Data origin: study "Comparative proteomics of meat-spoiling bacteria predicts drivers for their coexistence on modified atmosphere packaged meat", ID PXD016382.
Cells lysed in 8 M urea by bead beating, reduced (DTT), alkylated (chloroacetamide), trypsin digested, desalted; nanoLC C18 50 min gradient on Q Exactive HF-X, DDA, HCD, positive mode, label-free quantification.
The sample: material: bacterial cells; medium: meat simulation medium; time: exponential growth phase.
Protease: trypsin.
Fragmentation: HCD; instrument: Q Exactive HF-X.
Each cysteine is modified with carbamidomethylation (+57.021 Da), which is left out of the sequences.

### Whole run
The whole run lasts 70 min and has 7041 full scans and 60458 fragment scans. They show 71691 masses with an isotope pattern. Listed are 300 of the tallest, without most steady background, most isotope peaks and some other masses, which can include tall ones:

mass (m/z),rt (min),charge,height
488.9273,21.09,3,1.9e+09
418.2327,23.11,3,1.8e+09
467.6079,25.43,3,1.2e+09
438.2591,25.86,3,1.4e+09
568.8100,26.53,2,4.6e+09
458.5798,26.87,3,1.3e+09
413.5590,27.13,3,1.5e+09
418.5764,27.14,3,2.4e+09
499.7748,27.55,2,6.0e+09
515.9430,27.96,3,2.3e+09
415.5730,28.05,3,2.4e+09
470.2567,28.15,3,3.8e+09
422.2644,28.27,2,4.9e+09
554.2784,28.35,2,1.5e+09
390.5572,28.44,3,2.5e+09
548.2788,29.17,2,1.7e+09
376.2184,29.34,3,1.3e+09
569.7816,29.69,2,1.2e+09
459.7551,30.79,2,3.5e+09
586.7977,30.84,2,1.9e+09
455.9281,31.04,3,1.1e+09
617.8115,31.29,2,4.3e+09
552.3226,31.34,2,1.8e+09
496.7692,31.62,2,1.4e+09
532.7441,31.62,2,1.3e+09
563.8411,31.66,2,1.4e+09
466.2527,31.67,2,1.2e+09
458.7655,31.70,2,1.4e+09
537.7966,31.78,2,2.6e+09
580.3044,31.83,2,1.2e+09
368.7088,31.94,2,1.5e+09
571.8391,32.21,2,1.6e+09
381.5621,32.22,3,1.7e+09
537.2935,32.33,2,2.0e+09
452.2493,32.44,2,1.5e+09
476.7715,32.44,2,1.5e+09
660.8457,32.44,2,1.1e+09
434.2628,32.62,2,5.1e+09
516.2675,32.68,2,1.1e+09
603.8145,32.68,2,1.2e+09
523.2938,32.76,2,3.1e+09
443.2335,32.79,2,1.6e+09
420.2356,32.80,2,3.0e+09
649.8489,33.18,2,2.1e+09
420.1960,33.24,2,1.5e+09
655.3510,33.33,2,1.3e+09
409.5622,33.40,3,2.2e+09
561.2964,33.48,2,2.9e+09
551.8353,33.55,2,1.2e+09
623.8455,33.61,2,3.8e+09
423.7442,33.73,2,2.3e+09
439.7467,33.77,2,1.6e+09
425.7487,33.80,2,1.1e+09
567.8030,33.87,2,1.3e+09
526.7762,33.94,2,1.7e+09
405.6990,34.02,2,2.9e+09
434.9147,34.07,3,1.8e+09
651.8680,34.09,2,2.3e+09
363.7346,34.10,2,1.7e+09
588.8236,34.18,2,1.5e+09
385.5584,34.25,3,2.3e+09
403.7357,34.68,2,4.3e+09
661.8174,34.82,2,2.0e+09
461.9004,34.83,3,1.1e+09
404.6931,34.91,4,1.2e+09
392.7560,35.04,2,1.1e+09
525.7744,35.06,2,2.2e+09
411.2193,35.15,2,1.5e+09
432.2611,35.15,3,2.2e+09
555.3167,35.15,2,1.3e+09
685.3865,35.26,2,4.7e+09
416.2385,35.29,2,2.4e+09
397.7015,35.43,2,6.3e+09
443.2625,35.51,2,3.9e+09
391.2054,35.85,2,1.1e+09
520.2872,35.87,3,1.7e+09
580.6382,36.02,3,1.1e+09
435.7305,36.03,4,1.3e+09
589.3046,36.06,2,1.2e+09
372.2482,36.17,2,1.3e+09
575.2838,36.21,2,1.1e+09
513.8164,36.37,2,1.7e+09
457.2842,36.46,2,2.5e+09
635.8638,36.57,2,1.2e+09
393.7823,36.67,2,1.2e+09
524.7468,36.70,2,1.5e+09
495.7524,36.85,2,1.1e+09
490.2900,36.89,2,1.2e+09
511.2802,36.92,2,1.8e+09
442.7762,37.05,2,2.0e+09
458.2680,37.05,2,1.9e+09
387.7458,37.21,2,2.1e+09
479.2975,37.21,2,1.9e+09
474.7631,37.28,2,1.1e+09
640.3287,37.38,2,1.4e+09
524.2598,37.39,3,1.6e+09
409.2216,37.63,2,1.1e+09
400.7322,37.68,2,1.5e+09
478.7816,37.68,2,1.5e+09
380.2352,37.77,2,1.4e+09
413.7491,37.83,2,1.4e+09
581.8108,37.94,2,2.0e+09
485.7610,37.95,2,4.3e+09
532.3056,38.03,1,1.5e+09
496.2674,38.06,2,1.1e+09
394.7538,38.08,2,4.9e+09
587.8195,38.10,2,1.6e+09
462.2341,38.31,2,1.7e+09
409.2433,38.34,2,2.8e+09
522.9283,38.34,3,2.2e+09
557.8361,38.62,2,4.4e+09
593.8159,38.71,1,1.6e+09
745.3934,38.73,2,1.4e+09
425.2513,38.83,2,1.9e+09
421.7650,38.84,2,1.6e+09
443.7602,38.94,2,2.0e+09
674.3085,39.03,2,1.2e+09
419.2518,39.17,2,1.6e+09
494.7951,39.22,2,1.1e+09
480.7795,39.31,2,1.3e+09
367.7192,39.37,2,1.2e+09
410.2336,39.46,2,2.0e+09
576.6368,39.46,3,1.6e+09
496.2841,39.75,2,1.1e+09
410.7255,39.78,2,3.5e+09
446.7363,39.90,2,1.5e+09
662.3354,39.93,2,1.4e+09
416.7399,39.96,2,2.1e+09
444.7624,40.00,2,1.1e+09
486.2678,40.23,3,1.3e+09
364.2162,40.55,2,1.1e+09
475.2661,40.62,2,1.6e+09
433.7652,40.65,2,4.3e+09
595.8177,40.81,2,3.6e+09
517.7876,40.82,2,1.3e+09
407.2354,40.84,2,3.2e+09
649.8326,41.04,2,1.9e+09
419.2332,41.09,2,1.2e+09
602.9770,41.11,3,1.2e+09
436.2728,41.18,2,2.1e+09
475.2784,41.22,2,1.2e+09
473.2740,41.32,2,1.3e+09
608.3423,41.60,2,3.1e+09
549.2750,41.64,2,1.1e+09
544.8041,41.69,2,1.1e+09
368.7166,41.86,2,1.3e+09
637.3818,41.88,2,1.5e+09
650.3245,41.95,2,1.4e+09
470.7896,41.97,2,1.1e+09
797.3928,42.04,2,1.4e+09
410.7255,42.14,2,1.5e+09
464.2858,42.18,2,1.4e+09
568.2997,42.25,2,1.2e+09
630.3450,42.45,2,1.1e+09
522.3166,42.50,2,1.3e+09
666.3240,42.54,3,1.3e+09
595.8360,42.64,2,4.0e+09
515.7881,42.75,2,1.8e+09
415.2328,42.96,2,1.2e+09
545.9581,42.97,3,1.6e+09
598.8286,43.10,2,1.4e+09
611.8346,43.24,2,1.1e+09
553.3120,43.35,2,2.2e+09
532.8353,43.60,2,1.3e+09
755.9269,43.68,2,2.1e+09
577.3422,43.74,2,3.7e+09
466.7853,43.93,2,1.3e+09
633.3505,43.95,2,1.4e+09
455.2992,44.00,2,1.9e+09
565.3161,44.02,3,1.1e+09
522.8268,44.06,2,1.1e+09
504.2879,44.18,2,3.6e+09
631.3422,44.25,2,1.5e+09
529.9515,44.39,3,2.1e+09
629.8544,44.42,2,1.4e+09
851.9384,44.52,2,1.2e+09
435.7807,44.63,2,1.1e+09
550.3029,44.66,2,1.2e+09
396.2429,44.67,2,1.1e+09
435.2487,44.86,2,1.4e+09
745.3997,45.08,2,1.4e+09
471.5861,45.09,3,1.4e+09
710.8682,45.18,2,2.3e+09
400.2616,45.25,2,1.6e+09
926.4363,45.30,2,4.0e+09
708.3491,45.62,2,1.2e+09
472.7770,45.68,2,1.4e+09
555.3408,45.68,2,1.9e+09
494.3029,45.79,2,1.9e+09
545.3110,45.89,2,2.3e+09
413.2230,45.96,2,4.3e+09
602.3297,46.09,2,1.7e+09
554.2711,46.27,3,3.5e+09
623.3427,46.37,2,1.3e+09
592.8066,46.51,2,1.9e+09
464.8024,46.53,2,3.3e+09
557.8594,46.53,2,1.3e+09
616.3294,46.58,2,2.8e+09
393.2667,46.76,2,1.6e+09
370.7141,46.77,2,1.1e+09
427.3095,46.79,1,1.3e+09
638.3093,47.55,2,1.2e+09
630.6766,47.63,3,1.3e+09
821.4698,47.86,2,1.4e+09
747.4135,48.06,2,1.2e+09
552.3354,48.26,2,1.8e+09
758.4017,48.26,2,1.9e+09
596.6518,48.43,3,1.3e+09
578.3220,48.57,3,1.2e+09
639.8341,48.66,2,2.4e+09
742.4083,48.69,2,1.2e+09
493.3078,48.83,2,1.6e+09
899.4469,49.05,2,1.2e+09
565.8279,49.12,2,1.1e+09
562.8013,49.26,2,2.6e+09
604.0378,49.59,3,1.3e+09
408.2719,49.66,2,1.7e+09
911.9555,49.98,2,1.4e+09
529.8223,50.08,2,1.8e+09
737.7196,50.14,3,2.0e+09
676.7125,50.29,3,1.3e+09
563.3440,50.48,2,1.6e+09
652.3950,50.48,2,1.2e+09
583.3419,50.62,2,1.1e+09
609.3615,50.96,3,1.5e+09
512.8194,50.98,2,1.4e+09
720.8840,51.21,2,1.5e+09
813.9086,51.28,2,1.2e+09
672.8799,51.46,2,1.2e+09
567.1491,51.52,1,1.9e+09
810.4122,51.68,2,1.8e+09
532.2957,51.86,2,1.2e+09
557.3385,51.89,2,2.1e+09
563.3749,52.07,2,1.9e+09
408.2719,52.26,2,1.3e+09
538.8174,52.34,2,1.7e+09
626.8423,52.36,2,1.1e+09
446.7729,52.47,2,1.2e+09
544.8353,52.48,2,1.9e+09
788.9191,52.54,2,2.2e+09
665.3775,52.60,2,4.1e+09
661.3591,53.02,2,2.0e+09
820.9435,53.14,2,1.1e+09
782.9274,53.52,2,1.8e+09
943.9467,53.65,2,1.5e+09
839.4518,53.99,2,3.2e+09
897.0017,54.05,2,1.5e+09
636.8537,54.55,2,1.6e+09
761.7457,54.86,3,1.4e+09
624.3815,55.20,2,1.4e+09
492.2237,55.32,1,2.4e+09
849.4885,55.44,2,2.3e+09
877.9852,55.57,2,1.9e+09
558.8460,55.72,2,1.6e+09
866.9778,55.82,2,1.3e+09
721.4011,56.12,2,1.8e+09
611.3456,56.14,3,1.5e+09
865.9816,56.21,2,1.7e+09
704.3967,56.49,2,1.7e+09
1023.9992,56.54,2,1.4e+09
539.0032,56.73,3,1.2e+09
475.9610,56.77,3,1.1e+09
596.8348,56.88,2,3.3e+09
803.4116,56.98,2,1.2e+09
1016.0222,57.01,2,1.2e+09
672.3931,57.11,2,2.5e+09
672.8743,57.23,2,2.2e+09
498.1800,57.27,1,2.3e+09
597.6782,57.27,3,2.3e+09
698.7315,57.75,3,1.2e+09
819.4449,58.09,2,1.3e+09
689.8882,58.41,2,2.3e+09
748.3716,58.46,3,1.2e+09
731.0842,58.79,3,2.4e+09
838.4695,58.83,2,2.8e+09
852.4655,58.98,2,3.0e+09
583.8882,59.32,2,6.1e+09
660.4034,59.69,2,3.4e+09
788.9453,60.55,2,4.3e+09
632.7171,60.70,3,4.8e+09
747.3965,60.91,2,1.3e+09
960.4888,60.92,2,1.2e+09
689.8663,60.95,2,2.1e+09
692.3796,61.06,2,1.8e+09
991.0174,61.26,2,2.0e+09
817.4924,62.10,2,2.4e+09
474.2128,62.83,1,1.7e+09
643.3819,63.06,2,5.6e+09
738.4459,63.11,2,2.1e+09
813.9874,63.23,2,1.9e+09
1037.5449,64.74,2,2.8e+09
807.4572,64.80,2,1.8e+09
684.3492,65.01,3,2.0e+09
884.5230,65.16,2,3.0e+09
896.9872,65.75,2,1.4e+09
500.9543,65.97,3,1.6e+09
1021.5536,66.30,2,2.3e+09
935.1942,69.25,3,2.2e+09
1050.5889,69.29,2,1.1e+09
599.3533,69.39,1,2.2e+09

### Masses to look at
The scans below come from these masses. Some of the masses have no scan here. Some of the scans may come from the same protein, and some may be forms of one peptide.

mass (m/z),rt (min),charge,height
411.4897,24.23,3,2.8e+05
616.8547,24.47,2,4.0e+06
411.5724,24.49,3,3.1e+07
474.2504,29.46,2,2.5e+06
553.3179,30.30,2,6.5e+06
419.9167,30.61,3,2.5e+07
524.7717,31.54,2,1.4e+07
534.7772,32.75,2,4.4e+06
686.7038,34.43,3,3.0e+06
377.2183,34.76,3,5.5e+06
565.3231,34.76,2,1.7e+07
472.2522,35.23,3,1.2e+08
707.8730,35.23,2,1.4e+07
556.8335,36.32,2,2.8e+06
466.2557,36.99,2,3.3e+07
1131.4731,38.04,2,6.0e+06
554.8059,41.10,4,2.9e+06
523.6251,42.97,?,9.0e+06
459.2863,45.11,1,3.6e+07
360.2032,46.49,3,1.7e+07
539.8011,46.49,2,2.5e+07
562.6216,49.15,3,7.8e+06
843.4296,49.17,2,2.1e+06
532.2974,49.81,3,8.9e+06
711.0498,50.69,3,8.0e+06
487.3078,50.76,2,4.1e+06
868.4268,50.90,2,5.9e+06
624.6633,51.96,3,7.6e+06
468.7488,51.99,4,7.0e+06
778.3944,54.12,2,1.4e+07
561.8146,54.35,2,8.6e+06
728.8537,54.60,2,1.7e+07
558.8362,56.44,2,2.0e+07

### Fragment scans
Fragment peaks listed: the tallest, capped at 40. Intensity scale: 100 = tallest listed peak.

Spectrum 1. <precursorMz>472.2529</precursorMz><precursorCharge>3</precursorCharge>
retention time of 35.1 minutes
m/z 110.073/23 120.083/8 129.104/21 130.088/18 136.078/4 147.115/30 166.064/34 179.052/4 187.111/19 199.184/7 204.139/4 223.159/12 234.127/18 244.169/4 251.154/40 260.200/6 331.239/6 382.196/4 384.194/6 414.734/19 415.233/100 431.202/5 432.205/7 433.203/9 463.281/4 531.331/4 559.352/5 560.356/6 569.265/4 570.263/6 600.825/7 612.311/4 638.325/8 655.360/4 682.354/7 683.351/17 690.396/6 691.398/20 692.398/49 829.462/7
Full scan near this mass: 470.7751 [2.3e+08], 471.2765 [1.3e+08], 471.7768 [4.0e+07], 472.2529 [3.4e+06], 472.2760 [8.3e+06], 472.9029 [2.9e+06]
Ions assigned: 147.115: y1; 600.825: y10²⁺; 433.203: b4; 130.088: y1-NH3; 187.111: a2; 120.083: immonium F; 136.078: immonium Y
Top hit: DVFAAYKEDTKK - 0.90

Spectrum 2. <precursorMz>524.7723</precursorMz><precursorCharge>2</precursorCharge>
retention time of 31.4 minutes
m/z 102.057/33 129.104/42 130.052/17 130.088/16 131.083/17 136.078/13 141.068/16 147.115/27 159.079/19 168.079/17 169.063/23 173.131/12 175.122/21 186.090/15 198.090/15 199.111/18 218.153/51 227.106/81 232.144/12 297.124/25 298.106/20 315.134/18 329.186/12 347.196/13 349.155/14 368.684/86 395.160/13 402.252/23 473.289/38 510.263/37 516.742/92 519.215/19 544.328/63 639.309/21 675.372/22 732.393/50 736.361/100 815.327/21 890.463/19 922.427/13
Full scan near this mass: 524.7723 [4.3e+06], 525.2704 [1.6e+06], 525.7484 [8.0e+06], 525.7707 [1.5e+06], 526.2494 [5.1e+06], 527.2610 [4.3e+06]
Ions assigned: 175.122: y1; 232.144: y2; 402.252: y4; 473.289: y5; 544.328: y6; 675.372: y7; 732.393: y8; 890.463: y10; 159.079: b2; 141.068: b2-H2O; 198.090: b3-H2O; 131.083: a2
Top hit: GTGTGMAAAVGR - 0.99

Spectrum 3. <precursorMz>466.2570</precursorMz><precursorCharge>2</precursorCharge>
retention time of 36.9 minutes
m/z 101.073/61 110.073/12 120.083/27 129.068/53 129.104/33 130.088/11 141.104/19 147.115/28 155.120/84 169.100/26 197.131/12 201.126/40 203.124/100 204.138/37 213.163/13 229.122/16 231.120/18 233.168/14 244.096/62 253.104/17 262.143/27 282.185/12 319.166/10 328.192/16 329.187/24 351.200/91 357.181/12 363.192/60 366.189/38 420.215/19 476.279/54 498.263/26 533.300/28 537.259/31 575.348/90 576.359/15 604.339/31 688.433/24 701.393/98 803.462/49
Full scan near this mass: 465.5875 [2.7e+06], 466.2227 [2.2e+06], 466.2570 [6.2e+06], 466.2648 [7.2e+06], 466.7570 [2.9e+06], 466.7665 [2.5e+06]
Ions assigned: 147.115: y1; 204.138: y2; 319.166: y3; 420.215: y4; 533.300: y5; 604.339: y6; 701.393: y7; 351.200: y7²⁺; 231.120: b2; 129.104: y1-H2O; 130.088: y1-NH3; 203.124: a2; 282.185: internal PAL; 498.263: internal PALTD
Top hit: VMPALTDGK - 0.99

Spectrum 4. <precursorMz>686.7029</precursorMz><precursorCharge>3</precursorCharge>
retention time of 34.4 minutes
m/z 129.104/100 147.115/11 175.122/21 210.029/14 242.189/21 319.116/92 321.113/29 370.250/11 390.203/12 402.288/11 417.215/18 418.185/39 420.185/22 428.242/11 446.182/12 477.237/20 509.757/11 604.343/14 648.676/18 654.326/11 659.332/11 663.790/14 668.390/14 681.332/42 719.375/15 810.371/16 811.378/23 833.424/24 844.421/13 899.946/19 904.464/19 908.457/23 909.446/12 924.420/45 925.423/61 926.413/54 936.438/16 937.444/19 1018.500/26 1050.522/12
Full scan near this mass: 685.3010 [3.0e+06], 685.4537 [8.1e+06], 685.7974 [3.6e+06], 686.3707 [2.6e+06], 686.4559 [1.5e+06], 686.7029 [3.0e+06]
Ions assigned: 175.122: y1; 402.288: y3; 604.343: y5; 719.375: y6; 833.424: y7; 417.215: y7²⁺; 904.464: y8; 1018.500: y9; 509.757: y9²⁺; 659.332: y12²⁺; 844.421: y15²⁺; 908.457: y16²⁺; 648.676: y17³⁺; 242.189: b2; 370.250: b3; 428.242: b7²⁺; 899.946: y16-NH3²⁺
Top hit: LKQEQIDALNANDSDKVR via the M+1 peak - 0.99

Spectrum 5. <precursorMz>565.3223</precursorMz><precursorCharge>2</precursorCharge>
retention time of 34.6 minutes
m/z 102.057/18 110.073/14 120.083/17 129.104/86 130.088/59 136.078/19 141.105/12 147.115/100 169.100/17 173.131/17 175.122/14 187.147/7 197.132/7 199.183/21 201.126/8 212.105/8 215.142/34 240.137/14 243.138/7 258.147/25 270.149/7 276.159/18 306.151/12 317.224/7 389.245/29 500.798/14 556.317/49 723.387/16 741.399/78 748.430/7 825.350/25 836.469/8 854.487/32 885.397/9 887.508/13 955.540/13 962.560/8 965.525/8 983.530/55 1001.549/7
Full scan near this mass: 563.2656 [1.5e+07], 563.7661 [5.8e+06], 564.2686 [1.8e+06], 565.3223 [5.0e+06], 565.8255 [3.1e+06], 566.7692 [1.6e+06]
Ions assigned: 147.115: y1; 276.159: y2; 389.245: y3; 887.508: y7; 500.798: y8²⁺; 243.138: b2; 741.399: b6; 854.487: b7; 983.530: b8; 129.104: y1-H2O; 130.088: y1-NH3; 258.147: y2-H2O; 723.387: b6-H2O; 836.469: b7-H2O; 965.525: b8-H2O; 102.057: a1; 215.142: a2; 955.540: a8; 556.317: precursor-H2O²⁺
Top hit: EINRLDLEK - 0.99

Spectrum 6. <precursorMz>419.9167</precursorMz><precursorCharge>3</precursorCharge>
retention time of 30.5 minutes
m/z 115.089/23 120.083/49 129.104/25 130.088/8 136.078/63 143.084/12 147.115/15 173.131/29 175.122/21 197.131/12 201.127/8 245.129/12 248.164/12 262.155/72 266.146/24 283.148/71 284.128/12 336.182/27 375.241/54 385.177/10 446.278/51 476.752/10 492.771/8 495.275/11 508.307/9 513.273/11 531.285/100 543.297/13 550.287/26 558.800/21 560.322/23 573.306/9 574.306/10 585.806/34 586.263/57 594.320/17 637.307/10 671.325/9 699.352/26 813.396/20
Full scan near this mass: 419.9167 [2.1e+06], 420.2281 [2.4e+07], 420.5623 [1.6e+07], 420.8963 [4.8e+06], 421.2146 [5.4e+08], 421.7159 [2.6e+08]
Ions assigned: 147.115: y1; 508.307: y8²⁺; 513.273: b4; 130.088: y1-NH3; 495.275: b4-H2O
Top hit: EINRLDLEKK - 0.90

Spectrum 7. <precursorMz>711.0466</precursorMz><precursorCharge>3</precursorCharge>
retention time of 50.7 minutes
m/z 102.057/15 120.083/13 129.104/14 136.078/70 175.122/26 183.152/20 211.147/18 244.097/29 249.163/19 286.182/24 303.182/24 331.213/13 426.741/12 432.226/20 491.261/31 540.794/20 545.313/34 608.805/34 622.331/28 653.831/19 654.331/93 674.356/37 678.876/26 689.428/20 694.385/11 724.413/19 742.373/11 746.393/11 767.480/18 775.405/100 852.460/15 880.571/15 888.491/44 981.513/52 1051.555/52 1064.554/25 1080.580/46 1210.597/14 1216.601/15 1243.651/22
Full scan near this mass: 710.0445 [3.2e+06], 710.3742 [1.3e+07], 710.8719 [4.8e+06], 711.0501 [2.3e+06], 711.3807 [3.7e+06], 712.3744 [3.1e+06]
Ions assigned: 175.122: y1; 303.182: y2; 432.226: y3; 545.313: y4; 674.356: y5; 775.405: y6; 888.491: y7; 1051.555: y8; 724.413: b6; 426.741: b7²⁺; 981.513: b8; 491.261: b8²⁺; 1080.580: b9; 540.794: b9²⁺; 1243.651: b10; 622.331: b10²⁺; 678.876: b11²⁺; 183.152: internal PI-CO; 211.147: internal PI; 102.057: immonium E; 136.078: immonium Y
Top hit: IDRPIEQEVYLTELEQR - 0.99

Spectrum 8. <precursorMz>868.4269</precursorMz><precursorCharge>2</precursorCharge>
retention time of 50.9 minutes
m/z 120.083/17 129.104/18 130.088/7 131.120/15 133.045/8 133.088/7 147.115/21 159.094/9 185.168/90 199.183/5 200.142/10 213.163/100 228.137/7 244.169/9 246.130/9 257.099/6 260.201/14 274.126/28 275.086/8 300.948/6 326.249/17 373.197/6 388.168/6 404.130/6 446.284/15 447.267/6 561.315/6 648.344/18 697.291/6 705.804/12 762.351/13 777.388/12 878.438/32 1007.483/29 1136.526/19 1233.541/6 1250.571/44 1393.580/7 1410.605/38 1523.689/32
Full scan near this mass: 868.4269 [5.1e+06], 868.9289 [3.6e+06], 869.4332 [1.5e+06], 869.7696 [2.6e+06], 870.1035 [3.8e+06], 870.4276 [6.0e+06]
Ions assigned: 147.115: y1; 260.201: y2; 446.284: y3; 561.315: y4; 648.344: y5; 777.388: y6; 878.438: y7; 1007.483: y8; 1136.526: y9; 1250.571: y10; 1410.605: y11; 705.804: y11²⁺; 1523.689: y12; 762.351: y12²⁺; 213.163: b2; 326.249: b3; 129.104: y1-H2O; 130.088: y1-NH3; 1233.541: y10-NH3; 1393.580: y11-NH3; 697.291: y11-NH3²⁺; 185.168: a2; 246.130: internal LC-CO; 274.126: internal LC; 275.086: internal CN; 388.168: internal LCN; 404.130: internal CNE; 133.045: immonium C(cam); 159.094: immonium W
Top hit: VILCNEETESDWLK - 0.99

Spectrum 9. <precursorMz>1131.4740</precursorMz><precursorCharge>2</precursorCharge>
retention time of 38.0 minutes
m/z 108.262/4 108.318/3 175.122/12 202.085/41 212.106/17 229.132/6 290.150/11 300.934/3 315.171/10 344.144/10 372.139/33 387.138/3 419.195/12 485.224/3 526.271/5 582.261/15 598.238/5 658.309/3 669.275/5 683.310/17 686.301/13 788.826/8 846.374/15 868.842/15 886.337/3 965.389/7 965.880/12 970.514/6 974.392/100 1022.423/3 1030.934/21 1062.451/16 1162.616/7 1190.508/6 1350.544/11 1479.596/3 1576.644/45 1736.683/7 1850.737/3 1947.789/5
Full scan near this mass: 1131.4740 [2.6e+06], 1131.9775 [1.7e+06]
Ions assigned: 175.122: y1; 290.150: y2; 419.195: y3; 582.261: y4; 683.310: y5; 846.374: y6; 1062.451: y8; 1190.508: y9; 1350.544: y10; 1479.596: y11; 1576.644: y12; 788.826: y12²⁺; 1736.683: y13; 868.842: y13²⁺; 1850.737: y14; 1947.789: y15; 974.392: y15²⁺; 1030.934: y16²⁺; 202.085: b2; 315.171: b3; 526.271: b5; 686.301: b6; 965.389: y15-H2O²⁺; 965.880: y15-NH3²⁺; 1022.423: y16-NH3²⁺; 669.275: b6-NH3; 658.309: a6; 212.106: internal PN; 372.139: internal PNC; 387.138: internal CPE; 485.224: internal LPNC; 598.238: internal PNCPE
Top hit: SNLPNCPECQSEYTYEDR - 0.99

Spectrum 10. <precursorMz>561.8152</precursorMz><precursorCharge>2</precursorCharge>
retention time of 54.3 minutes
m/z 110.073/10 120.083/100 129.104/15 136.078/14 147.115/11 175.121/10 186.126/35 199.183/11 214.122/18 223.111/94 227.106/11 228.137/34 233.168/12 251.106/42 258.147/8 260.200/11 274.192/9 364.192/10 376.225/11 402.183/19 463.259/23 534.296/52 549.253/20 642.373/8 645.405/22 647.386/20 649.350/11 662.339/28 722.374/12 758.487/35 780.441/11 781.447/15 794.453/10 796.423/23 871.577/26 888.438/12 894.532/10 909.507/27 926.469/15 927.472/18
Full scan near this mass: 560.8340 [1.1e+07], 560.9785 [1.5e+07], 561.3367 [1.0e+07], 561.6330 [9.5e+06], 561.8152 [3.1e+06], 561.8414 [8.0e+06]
Ions assigned: 175.121: y1; 649.350: y6; 796.423: y7; 909.507: y8; 214.122: b2; 186.126: a2; 120.083: immonium F
Top hit: NVLFNFAAAR - 0.90
Likely co-fragmented peptide: SYIINLSAIK, charge 2, m/z 561.34; its peaks: 147.115: y1; 251.106: b2; 260.200: y2; 364.192: b3; 645.405: y6; 758.487: y7; 871.577: y8

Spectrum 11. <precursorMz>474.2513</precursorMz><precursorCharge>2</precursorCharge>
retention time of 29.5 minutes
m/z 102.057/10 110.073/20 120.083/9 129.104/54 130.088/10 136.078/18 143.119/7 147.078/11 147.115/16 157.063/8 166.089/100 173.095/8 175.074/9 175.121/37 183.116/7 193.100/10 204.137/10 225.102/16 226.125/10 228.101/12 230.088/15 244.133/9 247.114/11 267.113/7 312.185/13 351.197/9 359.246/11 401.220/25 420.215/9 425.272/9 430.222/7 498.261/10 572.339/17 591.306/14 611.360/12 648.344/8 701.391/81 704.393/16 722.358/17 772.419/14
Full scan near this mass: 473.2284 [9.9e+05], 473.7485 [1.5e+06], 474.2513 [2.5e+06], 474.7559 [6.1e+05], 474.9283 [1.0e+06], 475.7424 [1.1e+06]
Relative to scan 3, the neutral mass is about 15.99 Da heavier. Recurring here: that scan's y1, y2, y4, y7 and y7²⁺. Shifted by that mass: scan 3's b2 to 247.114.
Ions assigned: 147.115: y1; 204.137: y2; 420.215: y4; 701.391: y7; 351.197: y7²⁺; 247.114: b2; 129.104: y1-H2O; 130.088: y1-NH3; 183.116: b2-CH4SO; 498.261: internal PALTD
Top hit: VM[Oxidation]PALTDGK - 0.90

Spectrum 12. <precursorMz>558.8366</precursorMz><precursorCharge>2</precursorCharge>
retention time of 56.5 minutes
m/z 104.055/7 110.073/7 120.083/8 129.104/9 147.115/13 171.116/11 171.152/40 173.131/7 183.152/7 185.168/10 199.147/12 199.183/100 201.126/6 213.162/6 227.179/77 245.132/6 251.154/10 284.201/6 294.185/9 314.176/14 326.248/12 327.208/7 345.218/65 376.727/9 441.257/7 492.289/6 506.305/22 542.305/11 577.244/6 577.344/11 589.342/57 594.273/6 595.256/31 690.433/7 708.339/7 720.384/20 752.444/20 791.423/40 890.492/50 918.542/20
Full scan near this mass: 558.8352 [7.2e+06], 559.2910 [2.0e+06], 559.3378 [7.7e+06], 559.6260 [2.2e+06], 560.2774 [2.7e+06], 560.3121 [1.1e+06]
Ions assigned: 147.115: y1; 345.218: y3; 492.289: y4; 589.342: y5; 720.384: y6; 791.423: y7; 890.492: y8; 227.179: b2; 326.248: b3; 129.104: y1-H2O; 327.208: y3-H2O; 199.183: a2; 171.116: internal VA; 185.168: internal LV-CO; 213.162: internal LV; 245.132: internal PF; 284.201: internal LVA; 104.055: immonium M; 120.083: immonium F
Top hit: LLVAMPFPTK - 0.99
Likely co-fragmented peptide: VVDLLAPYVK, charge 2, m/z 558.85; its peaks: 199.147: b2; 314.176: b3; 506.305: y4; 577.344: y5; 918.542: y8

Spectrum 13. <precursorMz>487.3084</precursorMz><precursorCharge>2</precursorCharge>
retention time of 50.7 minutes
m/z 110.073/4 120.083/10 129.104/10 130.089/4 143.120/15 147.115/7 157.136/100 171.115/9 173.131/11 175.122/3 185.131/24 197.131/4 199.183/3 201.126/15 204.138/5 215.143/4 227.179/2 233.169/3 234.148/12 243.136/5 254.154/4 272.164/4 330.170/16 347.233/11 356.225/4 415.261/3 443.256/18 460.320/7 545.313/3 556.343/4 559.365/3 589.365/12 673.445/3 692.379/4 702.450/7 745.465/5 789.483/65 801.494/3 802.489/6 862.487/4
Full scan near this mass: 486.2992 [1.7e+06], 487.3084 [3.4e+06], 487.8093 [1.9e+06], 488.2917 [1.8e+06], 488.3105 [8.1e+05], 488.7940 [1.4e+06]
Ions assigned: 147.115: y1; 234.148: y2; 347.233: y3; 460.320: y4; 589.365: y5; 702.450: y6; 789.483: y7; 185.131: b2; 272.164: b3; 129.104: y1-H2O; 130.089: y1-NH3; 254.154: b3-H2O; 157.136: a2; 173.131: internal IS-CO; 199.183: internal II-CO; 201.126: internal IS; 215.143: internal LE-CO; 227.179: internal II; 243.136: internal LE; 330.170: internal SLE; 356.225: internal LEI; 443.256: internal ISLE
Top hit: AISLEIISK - 0.99

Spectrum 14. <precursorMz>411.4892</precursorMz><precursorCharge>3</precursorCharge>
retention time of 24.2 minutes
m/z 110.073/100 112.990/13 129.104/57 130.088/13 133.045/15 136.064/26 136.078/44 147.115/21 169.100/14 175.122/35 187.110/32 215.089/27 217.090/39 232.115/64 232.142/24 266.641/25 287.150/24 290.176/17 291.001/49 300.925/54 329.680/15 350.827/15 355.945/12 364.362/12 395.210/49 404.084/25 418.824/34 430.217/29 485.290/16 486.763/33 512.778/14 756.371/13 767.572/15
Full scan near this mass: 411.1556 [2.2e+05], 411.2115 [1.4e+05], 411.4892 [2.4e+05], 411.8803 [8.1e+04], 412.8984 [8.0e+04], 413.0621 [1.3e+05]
Ions assigned: -
Top hit: unknown

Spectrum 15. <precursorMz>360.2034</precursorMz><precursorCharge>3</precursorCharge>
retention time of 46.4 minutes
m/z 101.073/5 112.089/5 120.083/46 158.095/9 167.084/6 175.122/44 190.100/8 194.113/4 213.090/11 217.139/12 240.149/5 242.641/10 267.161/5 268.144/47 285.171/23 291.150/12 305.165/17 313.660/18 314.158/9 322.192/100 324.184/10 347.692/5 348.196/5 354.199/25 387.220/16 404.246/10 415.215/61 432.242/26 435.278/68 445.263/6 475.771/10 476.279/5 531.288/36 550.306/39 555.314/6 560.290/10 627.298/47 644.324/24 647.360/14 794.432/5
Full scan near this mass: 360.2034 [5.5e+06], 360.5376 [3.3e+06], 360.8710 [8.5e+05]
Ions assigned: 175.122: y1; 322.192: y2; 435.278: y3; 550.306: y4; 647.360: y5; 324.184: y5²⁺; 794.432: y6; 475.771: y7²⁺; 285.171: b2; 432.242: b3; 644.324: b5; 158.095: y1-NH3; 305.165: y2-NH3; 267.161: b2-H2O; 268.144: b2-NH3; 415.215: b3-NH3; 627.298: b5-NH3; 313.660: b5-H2O²⁺; 101.073: a1; 404.246: a3; 354.199: precursor-H2O³⁺; 213.090: internal PD; 112.089: immonium R-NH3; 120.083: immonium F
Top hit: QRFPDIFR - 0.99

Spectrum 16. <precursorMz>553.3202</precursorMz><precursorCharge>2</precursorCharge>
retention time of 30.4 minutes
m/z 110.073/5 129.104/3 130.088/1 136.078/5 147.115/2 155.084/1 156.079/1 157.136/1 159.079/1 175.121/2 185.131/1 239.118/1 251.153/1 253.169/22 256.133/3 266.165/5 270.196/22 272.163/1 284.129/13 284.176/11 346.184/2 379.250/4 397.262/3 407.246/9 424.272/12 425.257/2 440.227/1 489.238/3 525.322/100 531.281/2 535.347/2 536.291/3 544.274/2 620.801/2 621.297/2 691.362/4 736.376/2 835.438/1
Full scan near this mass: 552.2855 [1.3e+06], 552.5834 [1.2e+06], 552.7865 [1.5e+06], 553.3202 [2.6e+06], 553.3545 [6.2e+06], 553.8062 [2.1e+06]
Ions assigned: -
Top hit: not identified

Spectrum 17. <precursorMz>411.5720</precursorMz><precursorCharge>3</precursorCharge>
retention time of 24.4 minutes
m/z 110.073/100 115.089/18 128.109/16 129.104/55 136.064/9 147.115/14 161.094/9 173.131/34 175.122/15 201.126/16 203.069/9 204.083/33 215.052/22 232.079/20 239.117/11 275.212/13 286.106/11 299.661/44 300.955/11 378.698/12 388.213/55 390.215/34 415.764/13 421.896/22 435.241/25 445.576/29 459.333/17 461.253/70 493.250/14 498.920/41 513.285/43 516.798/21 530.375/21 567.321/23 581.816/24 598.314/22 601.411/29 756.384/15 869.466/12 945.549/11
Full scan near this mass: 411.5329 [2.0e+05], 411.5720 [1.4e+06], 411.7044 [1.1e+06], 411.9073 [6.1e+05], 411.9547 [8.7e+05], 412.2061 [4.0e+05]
Ions assigned: 147.115: y1; 275.212: y2; 459.333: y4; 530.375: y5; 601.411: y6; 415.764: y8²⁺; 945.549: y9; 516.798: y10²⁺; 567.321: y11²⁺; 201.126: b2; 129.104: y1-H2O; 173.131: a2
Top hit: VTSDTQAAALKK - 0.99

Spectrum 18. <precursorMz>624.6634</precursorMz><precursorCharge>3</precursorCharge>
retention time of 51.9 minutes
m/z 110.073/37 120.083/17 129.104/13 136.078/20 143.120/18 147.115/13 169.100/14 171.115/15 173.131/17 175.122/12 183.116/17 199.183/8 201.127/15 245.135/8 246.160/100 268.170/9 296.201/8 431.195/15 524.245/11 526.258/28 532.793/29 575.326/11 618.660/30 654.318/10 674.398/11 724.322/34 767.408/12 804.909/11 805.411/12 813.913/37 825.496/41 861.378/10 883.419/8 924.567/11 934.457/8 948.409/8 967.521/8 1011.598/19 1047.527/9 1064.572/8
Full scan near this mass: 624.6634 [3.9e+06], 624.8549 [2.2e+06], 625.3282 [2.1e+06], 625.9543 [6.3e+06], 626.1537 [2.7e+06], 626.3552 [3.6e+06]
Ions assigned: 175.122: y1; 246.160: y2; 724.322: y6; 861.378: y7; 431.195: y7²⁺; 948.409: y8; 524.245: y9²⁺; 825.496: b7; 924.567: b8; 1011.598: b9; 813.913: b14²⁺; 804.909: b14-H2O²⁺; 618.660: precursor-H2O³⁺; 110.073: immonium H; 805.411: b14-H2O²⁺+i
Top hit: IRDVILDVSHTMMDAR - 0.90
Likely co-fragmented peptide: IAPSILSADFSK, charge 2, m/z 624.85; its peaks: 147.115: y1; 654.318: y6; 767.408: y7; 967.521: y9; 1064.572: y10

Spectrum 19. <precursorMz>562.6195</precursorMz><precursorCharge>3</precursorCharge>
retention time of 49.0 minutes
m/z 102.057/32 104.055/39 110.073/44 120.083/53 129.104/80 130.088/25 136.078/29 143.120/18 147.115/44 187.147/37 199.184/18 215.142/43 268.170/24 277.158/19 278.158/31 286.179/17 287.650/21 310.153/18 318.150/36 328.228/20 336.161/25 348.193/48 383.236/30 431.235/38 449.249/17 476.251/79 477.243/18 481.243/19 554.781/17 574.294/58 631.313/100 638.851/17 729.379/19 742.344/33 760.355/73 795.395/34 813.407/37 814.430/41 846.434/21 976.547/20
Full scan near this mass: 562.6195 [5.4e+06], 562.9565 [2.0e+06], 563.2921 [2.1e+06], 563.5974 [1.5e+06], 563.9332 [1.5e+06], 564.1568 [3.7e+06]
Ions assigned: 147.115: y1; 348.193: y4; 477.243: y5; 574.294: y6; 287.650: y6²⁺; 631.313: y7; 760.355: y8; 813.407: b7; 129.104: y1-H2O; 130.088: y1-NH3; 742.344: y8-H2O; 795.395: b7-H2O; 187.147: internal TL-CO; 215.142: internal TL; 102.057: immonium E; 104.055: immonium M; 120.083: immonium F
Top hit: TKGFFMTLEGPEGSGK - 0.90

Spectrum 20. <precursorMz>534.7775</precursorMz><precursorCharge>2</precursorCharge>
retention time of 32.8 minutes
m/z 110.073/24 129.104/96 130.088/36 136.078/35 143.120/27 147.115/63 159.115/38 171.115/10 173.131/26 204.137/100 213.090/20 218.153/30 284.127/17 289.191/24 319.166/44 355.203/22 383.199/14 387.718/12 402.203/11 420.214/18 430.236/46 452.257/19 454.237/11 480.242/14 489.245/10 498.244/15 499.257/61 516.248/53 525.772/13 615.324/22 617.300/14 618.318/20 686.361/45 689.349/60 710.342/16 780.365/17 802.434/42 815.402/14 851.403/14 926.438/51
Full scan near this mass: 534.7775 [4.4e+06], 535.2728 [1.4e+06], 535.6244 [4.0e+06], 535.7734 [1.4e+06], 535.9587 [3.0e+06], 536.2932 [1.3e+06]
Ions assigned: 147.115: y1; 218.153: y2; 289.191: y3; 452.257: y4; 615.324: y5; 686.361: y6; 815.402: y7; 499.257: y9²⁺; 171.115: b2; 383.199: b4; 454.237: b5; 617.300: b6; 780.365: b7; 851.403: b8; 129.104: y1-H2O; 130.088: y1-NH3; 143.120: a2; 355.203: a4; 525.772: precursor-H2O²⁺; 284.127: internal T[Dehydrated]EA; 136.078: immonium Y
Top hit: AVT[Dehydrated]EAYYAAK - 0.90

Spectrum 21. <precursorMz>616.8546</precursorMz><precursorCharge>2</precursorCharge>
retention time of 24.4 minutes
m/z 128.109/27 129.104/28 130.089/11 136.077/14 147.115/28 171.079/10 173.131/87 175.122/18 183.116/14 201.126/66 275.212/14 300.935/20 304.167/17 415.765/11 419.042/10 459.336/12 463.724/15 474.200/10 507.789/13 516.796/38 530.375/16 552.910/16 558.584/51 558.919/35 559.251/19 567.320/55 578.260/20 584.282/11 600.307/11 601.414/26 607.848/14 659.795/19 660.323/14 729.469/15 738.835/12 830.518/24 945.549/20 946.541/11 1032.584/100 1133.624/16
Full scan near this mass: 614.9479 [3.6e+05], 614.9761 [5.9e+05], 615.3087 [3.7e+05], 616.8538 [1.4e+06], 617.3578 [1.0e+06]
Same neutral mass as scan 17, at another charge and at about the same time. Shared peaks include that scan's y2, y4, y5, y6, y8²⁺, y9, y10²⁺ and y11²⁺.
Ions assigned: 147.115: y1; 275.212: y2; 459.336: y4; 530.375: y5; 601.414: y6; 729.469: y7; 830.518: y8; 415.765: y8²⁺; 945.549: y9; 1032.584: y10; 516.796: y10²⁺; 1133.624: y11; 567.320: y11²⁺; 201.126: b2; 129.104: y1-H2O; 130.089: y1-NH3; 507.789: y10-H2O²⁺; 183.116: b2-H2O; 173.131: a2; 607.848: precursor-H2O²⁺
Top hit: VTSDTQAAALKK - 0.99

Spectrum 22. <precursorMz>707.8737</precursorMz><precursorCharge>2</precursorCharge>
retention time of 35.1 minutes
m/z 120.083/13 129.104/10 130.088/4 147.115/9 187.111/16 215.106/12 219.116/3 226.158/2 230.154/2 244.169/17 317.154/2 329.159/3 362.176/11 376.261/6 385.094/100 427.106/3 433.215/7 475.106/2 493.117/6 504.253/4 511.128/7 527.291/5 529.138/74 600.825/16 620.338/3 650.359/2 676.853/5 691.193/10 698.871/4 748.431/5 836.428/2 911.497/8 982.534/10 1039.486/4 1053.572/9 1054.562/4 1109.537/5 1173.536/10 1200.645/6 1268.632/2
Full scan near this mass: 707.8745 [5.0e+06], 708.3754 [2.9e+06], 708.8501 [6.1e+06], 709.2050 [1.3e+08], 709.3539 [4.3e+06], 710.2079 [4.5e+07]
Ions assigned: 147.115: y1; 376.261: y3; 620.338: y5; 748.431: y6; 911.497: y7; 982.534: y8; 1053.572: y9; 527.291: y9²⁺; 1200.645: y10; 600.825: y10²⁺; 650.359: y11²⁺; 215.106: b2; 362.176: b3; 433.215: b4; 504.253: b5; 1039.486: b9; 1268.632: b11; 129.104: y1-H2O; 130.088: y1-NH3; 187.111: a2; 698.871: precursor-H2O²⁺; 120.083: immonium F
Top hit: DVFAAYKEDTKK - 0.99

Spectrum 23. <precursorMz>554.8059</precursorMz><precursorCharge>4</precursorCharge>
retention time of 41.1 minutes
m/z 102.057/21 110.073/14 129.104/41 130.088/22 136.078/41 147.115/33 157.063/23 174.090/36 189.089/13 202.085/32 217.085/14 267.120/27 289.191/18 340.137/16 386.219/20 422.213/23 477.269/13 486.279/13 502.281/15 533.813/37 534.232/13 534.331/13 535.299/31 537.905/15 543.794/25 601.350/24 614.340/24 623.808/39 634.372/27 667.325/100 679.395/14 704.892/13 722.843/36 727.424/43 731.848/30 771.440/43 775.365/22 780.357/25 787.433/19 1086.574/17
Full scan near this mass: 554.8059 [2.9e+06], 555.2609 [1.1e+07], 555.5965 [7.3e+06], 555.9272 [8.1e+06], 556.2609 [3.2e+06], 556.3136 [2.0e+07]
Ions assigned: 147.115: y1; 289.191: y3; 477.269: b8²⁺; 533.813: b9²⁺; 704.892: b12²⁺; 129.104: y1-H2O; 130.088: y1-NH3; 102.057: immonium E; 136.078: immonium Y
Top hit: KTNQRPVELINDENYIAAK - 0.90

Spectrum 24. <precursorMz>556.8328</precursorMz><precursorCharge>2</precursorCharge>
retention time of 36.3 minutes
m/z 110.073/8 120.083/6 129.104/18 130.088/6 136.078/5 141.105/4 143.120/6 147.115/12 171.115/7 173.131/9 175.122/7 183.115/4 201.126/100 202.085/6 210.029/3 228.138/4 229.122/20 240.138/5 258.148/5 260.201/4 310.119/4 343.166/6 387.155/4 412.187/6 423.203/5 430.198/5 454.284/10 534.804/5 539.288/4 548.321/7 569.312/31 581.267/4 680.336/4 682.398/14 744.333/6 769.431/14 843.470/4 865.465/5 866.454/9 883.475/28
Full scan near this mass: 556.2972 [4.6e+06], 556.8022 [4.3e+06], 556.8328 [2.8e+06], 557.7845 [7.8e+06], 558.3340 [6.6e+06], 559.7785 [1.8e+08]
Ions assigned: 175.122: y1; 843.470: y7; 240.138: b4-NH3²⁺; 548.321: precursor-NH3²⁺
Top hit: RIPEELVTR - 0.85 or LGLNVPEELK via the M+1 peak - 0.05

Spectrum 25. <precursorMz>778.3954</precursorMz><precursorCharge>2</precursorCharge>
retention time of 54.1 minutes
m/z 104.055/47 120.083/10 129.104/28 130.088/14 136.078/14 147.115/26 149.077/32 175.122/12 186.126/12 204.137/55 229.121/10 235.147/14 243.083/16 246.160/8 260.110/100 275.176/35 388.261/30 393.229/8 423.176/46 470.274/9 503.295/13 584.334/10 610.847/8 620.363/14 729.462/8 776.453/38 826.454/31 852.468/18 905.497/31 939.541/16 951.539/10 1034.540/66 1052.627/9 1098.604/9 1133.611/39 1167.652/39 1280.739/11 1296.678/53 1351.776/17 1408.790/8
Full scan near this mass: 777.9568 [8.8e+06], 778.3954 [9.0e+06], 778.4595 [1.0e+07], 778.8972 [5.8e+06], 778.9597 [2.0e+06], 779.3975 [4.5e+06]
Ions assigned: 175.122: y1; 246.160: y2; 393.229: y3; 620.363: y5; 776.453: y7; 905.497: y8; 1034.540: y9; 1133.611: y10; 1296.678: y11; 260.110: b2; 423.176: b3; 243.083: b2-NH3; 229.121: internal VE; 104.055: immonium M; 120.083: immonium F; 136.078: immonium Y
Top hit: MQYVEEGVNLFAR - 0.99

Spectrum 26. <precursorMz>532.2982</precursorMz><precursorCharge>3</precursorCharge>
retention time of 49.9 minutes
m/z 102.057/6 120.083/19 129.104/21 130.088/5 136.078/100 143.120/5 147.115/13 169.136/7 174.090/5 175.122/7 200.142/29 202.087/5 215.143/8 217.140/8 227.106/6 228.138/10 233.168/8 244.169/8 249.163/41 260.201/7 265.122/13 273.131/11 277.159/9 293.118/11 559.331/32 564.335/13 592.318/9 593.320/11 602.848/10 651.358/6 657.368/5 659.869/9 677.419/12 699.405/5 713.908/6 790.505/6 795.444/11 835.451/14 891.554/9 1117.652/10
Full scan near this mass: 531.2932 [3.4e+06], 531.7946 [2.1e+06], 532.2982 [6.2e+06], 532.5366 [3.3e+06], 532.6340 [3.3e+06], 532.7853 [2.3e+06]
Ions assigned: 175.122: y1; 564.335: y4; 677.419: y5; 790.505: y6; 891.554: y7; 1117.652: y9; 559.331: y9²⁺; 602.848: y10²⁺; 659.869: y11²⁺; 277.159: b2; 651.358: y11-NH3²⁺; 249.163: a2; 174.090: internal NS-CO; 200.142: internal LN-CO; 202.087: internal NS; 215.143: internal TL; 227.106: internal PE; 228.138: internal LN; 102.057: immonium E; 120.083: immonium F; 136.078: immonium Y
Top hit: YLNSPETLLFNKR - 0.99

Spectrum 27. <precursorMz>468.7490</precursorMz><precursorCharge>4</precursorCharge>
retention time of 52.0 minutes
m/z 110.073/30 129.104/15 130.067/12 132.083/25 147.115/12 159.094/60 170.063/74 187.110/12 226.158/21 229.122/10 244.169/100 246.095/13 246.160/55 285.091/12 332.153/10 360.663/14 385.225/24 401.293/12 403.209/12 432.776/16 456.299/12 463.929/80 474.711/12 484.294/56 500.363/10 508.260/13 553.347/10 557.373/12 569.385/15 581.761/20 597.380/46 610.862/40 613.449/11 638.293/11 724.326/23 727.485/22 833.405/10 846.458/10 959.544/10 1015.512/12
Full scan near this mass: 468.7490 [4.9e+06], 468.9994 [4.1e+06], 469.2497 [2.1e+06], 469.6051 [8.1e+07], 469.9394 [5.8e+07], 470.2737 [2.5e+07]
Ions assigned: 246.160: y2; 724.326: y6; 474.711: y8²⁺; 581.761: y10²⁺; 385.225: b3; 484.294: b4; 597.380: b5; 456.299: a4; 569.385: a5; 110.073: immonium H
Top hit: IRDVILDVSHTMMDAR - 0.90

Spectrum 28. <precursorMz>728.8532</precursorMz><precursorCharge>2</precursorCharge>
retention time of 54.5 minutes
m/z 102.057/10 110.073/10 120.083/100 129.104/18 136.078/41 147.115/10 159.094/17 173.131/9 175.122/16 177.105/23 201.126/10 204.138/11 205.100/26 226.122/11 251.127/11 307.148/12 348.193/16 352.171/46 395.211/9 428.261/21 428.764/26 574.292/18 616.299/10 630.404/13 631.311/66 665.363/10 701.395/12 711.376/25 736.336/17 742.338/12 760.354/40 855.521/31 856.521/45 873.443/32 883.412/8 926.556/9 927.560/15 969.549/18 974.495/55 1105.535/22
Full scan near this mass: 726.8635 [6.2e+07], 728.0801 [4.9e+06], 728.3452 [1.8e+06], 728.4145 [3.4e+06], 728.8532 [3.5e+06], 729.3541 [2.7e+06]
Relative to scan 19, this peptide measures about 229.14 Da lighter. Shared peaks include scan 19's y1, y4, y6, y7 and y8.
Ions assigned: 147.115: y1; 204.138: y2; 348.193: y4; 574.292: y6; 631.311: y7; 760.354: y8; 873.443: y9; 974.495: y10; 1105.535: y11; 205.100: b2; 352.171: b3; 883.412: b8; 129.104: y1-H2O; 177.105: a2; 102.057: immonium E; 120.083: immonium F
Top hit: GFFMTLEGPEGSGK - 0.99

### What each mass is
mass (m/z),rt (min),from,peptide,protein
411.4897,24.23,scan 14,unassigned,-
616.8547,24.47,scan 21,VTSDTQAAALKK,peptidylprolyl isomerase (A0A1D2KYS8)
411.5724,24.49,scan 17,VTSDTQAAALKK,peptidylprolyl isomerase (A0A1D2KYS8)
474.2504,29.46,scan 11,VM[Oxidation]PALTDGK,tmk
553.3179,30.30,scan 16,unassigned,-
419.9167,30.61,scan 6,EINRLDLEKK,tmk
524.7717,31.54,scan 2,GTGTGMAAAVGR,niaP
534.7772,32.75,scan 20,AVT[Dehydrated]EAYYAAK,peptidylprolyl isomerase (A0A1D2KYS8)
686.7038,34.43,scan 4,LKQEQIDALNANDSDKVR via the M+1 peak,dnaG
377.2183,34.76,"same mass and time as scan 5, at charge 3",EINRLDLEK,tmk
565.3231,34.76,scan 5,EINRLDLEK,tmk
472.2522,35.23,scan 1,DVFAAYKEDTKK,peptidylprolyl isomerase (A0A1D2KYS8)
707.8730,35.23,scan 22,DVFAAYKEDTKK,peptidylprolyl isomerase (A0A1D2KYS8)
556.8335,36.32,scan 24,RIPEELVTR,dnaG
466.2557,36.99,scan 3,VMPALTDGK,tmk
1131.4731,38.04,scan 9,SNLPNCPECQSEYTYEDR,phnA
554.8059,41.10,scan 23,KTNQRPVELINDENYIAAK,Uncharacterized protein (A0A1D2LG58)
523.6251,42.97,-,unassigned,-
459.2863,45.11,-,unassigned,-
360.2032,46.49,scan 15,QRFPDIFR,tmk
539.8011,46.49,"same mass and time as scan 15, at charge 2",QRFPDIFR,tmk
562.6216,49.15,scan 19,TKGFFMTLEGPEGSGK,tmk
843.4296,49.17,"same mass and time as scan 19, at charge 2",TKGFFMTLEGPEGSGK,tmk
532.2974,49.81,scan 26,YLNSPETLLFNKR,dnaG
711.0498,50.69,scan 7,IDRPIEQEVYLTELEQR,dnaG
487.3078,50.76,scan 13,AISLEIISK,dnaG
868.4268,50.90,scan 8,VILCNEETESDWLK,Uncharacterized protein (A0A1D2LG58)
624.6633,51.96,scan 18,IRDVILDVSHTMMDAR,tmk
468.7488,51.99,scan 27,IRDVILDVSHTMMDAR,tmk
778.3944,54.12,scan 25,MQYVEEGVNLFAR,Uncharacterized protein (A0A1D2LG58)
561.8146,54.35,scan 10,NVLFNFAAAR,dnaG
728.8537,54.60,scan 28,GFFMTLEGPEGSGK,tmk
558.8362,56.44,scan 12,LLVAMPFPTK,Uncharacterized protein (A0A1D2LG58)

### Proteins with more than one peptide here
- Scans 1, 17, 20, 21 and 22: 3 peptides of peptidylprolyl isomerase (BTBSAS_90081, A0A1D2KYS8). These scans cover residues 255-276 and 292-303 of its 305 residues.
- Scans 3, 5, 6, 11, 15, 18, 19, 27 and 28: 7 peptides of Thymidylate kinase (tmk, A0A1D2KF56). These scans cover residues 2-17, 51-66, 84-92, 155-164 and 207-214 of its 220 residues.
- Scans 4, 7, 10, 13, 24 and 26: 6 peptides of DNA primase (dnaG, A0A2X0PY11). These scans cover residues 4-12, 239-261, 410-426 and 572-598 of its 605 residues.
- Scans 8, 12, 23 and 25: 4 peptides of Uncharacterized protein (BTBSAS_70123, A0A1D2LG58). These scans cover residues 1-13, 28-46, 77-86 and 171-184 of its 218 residues.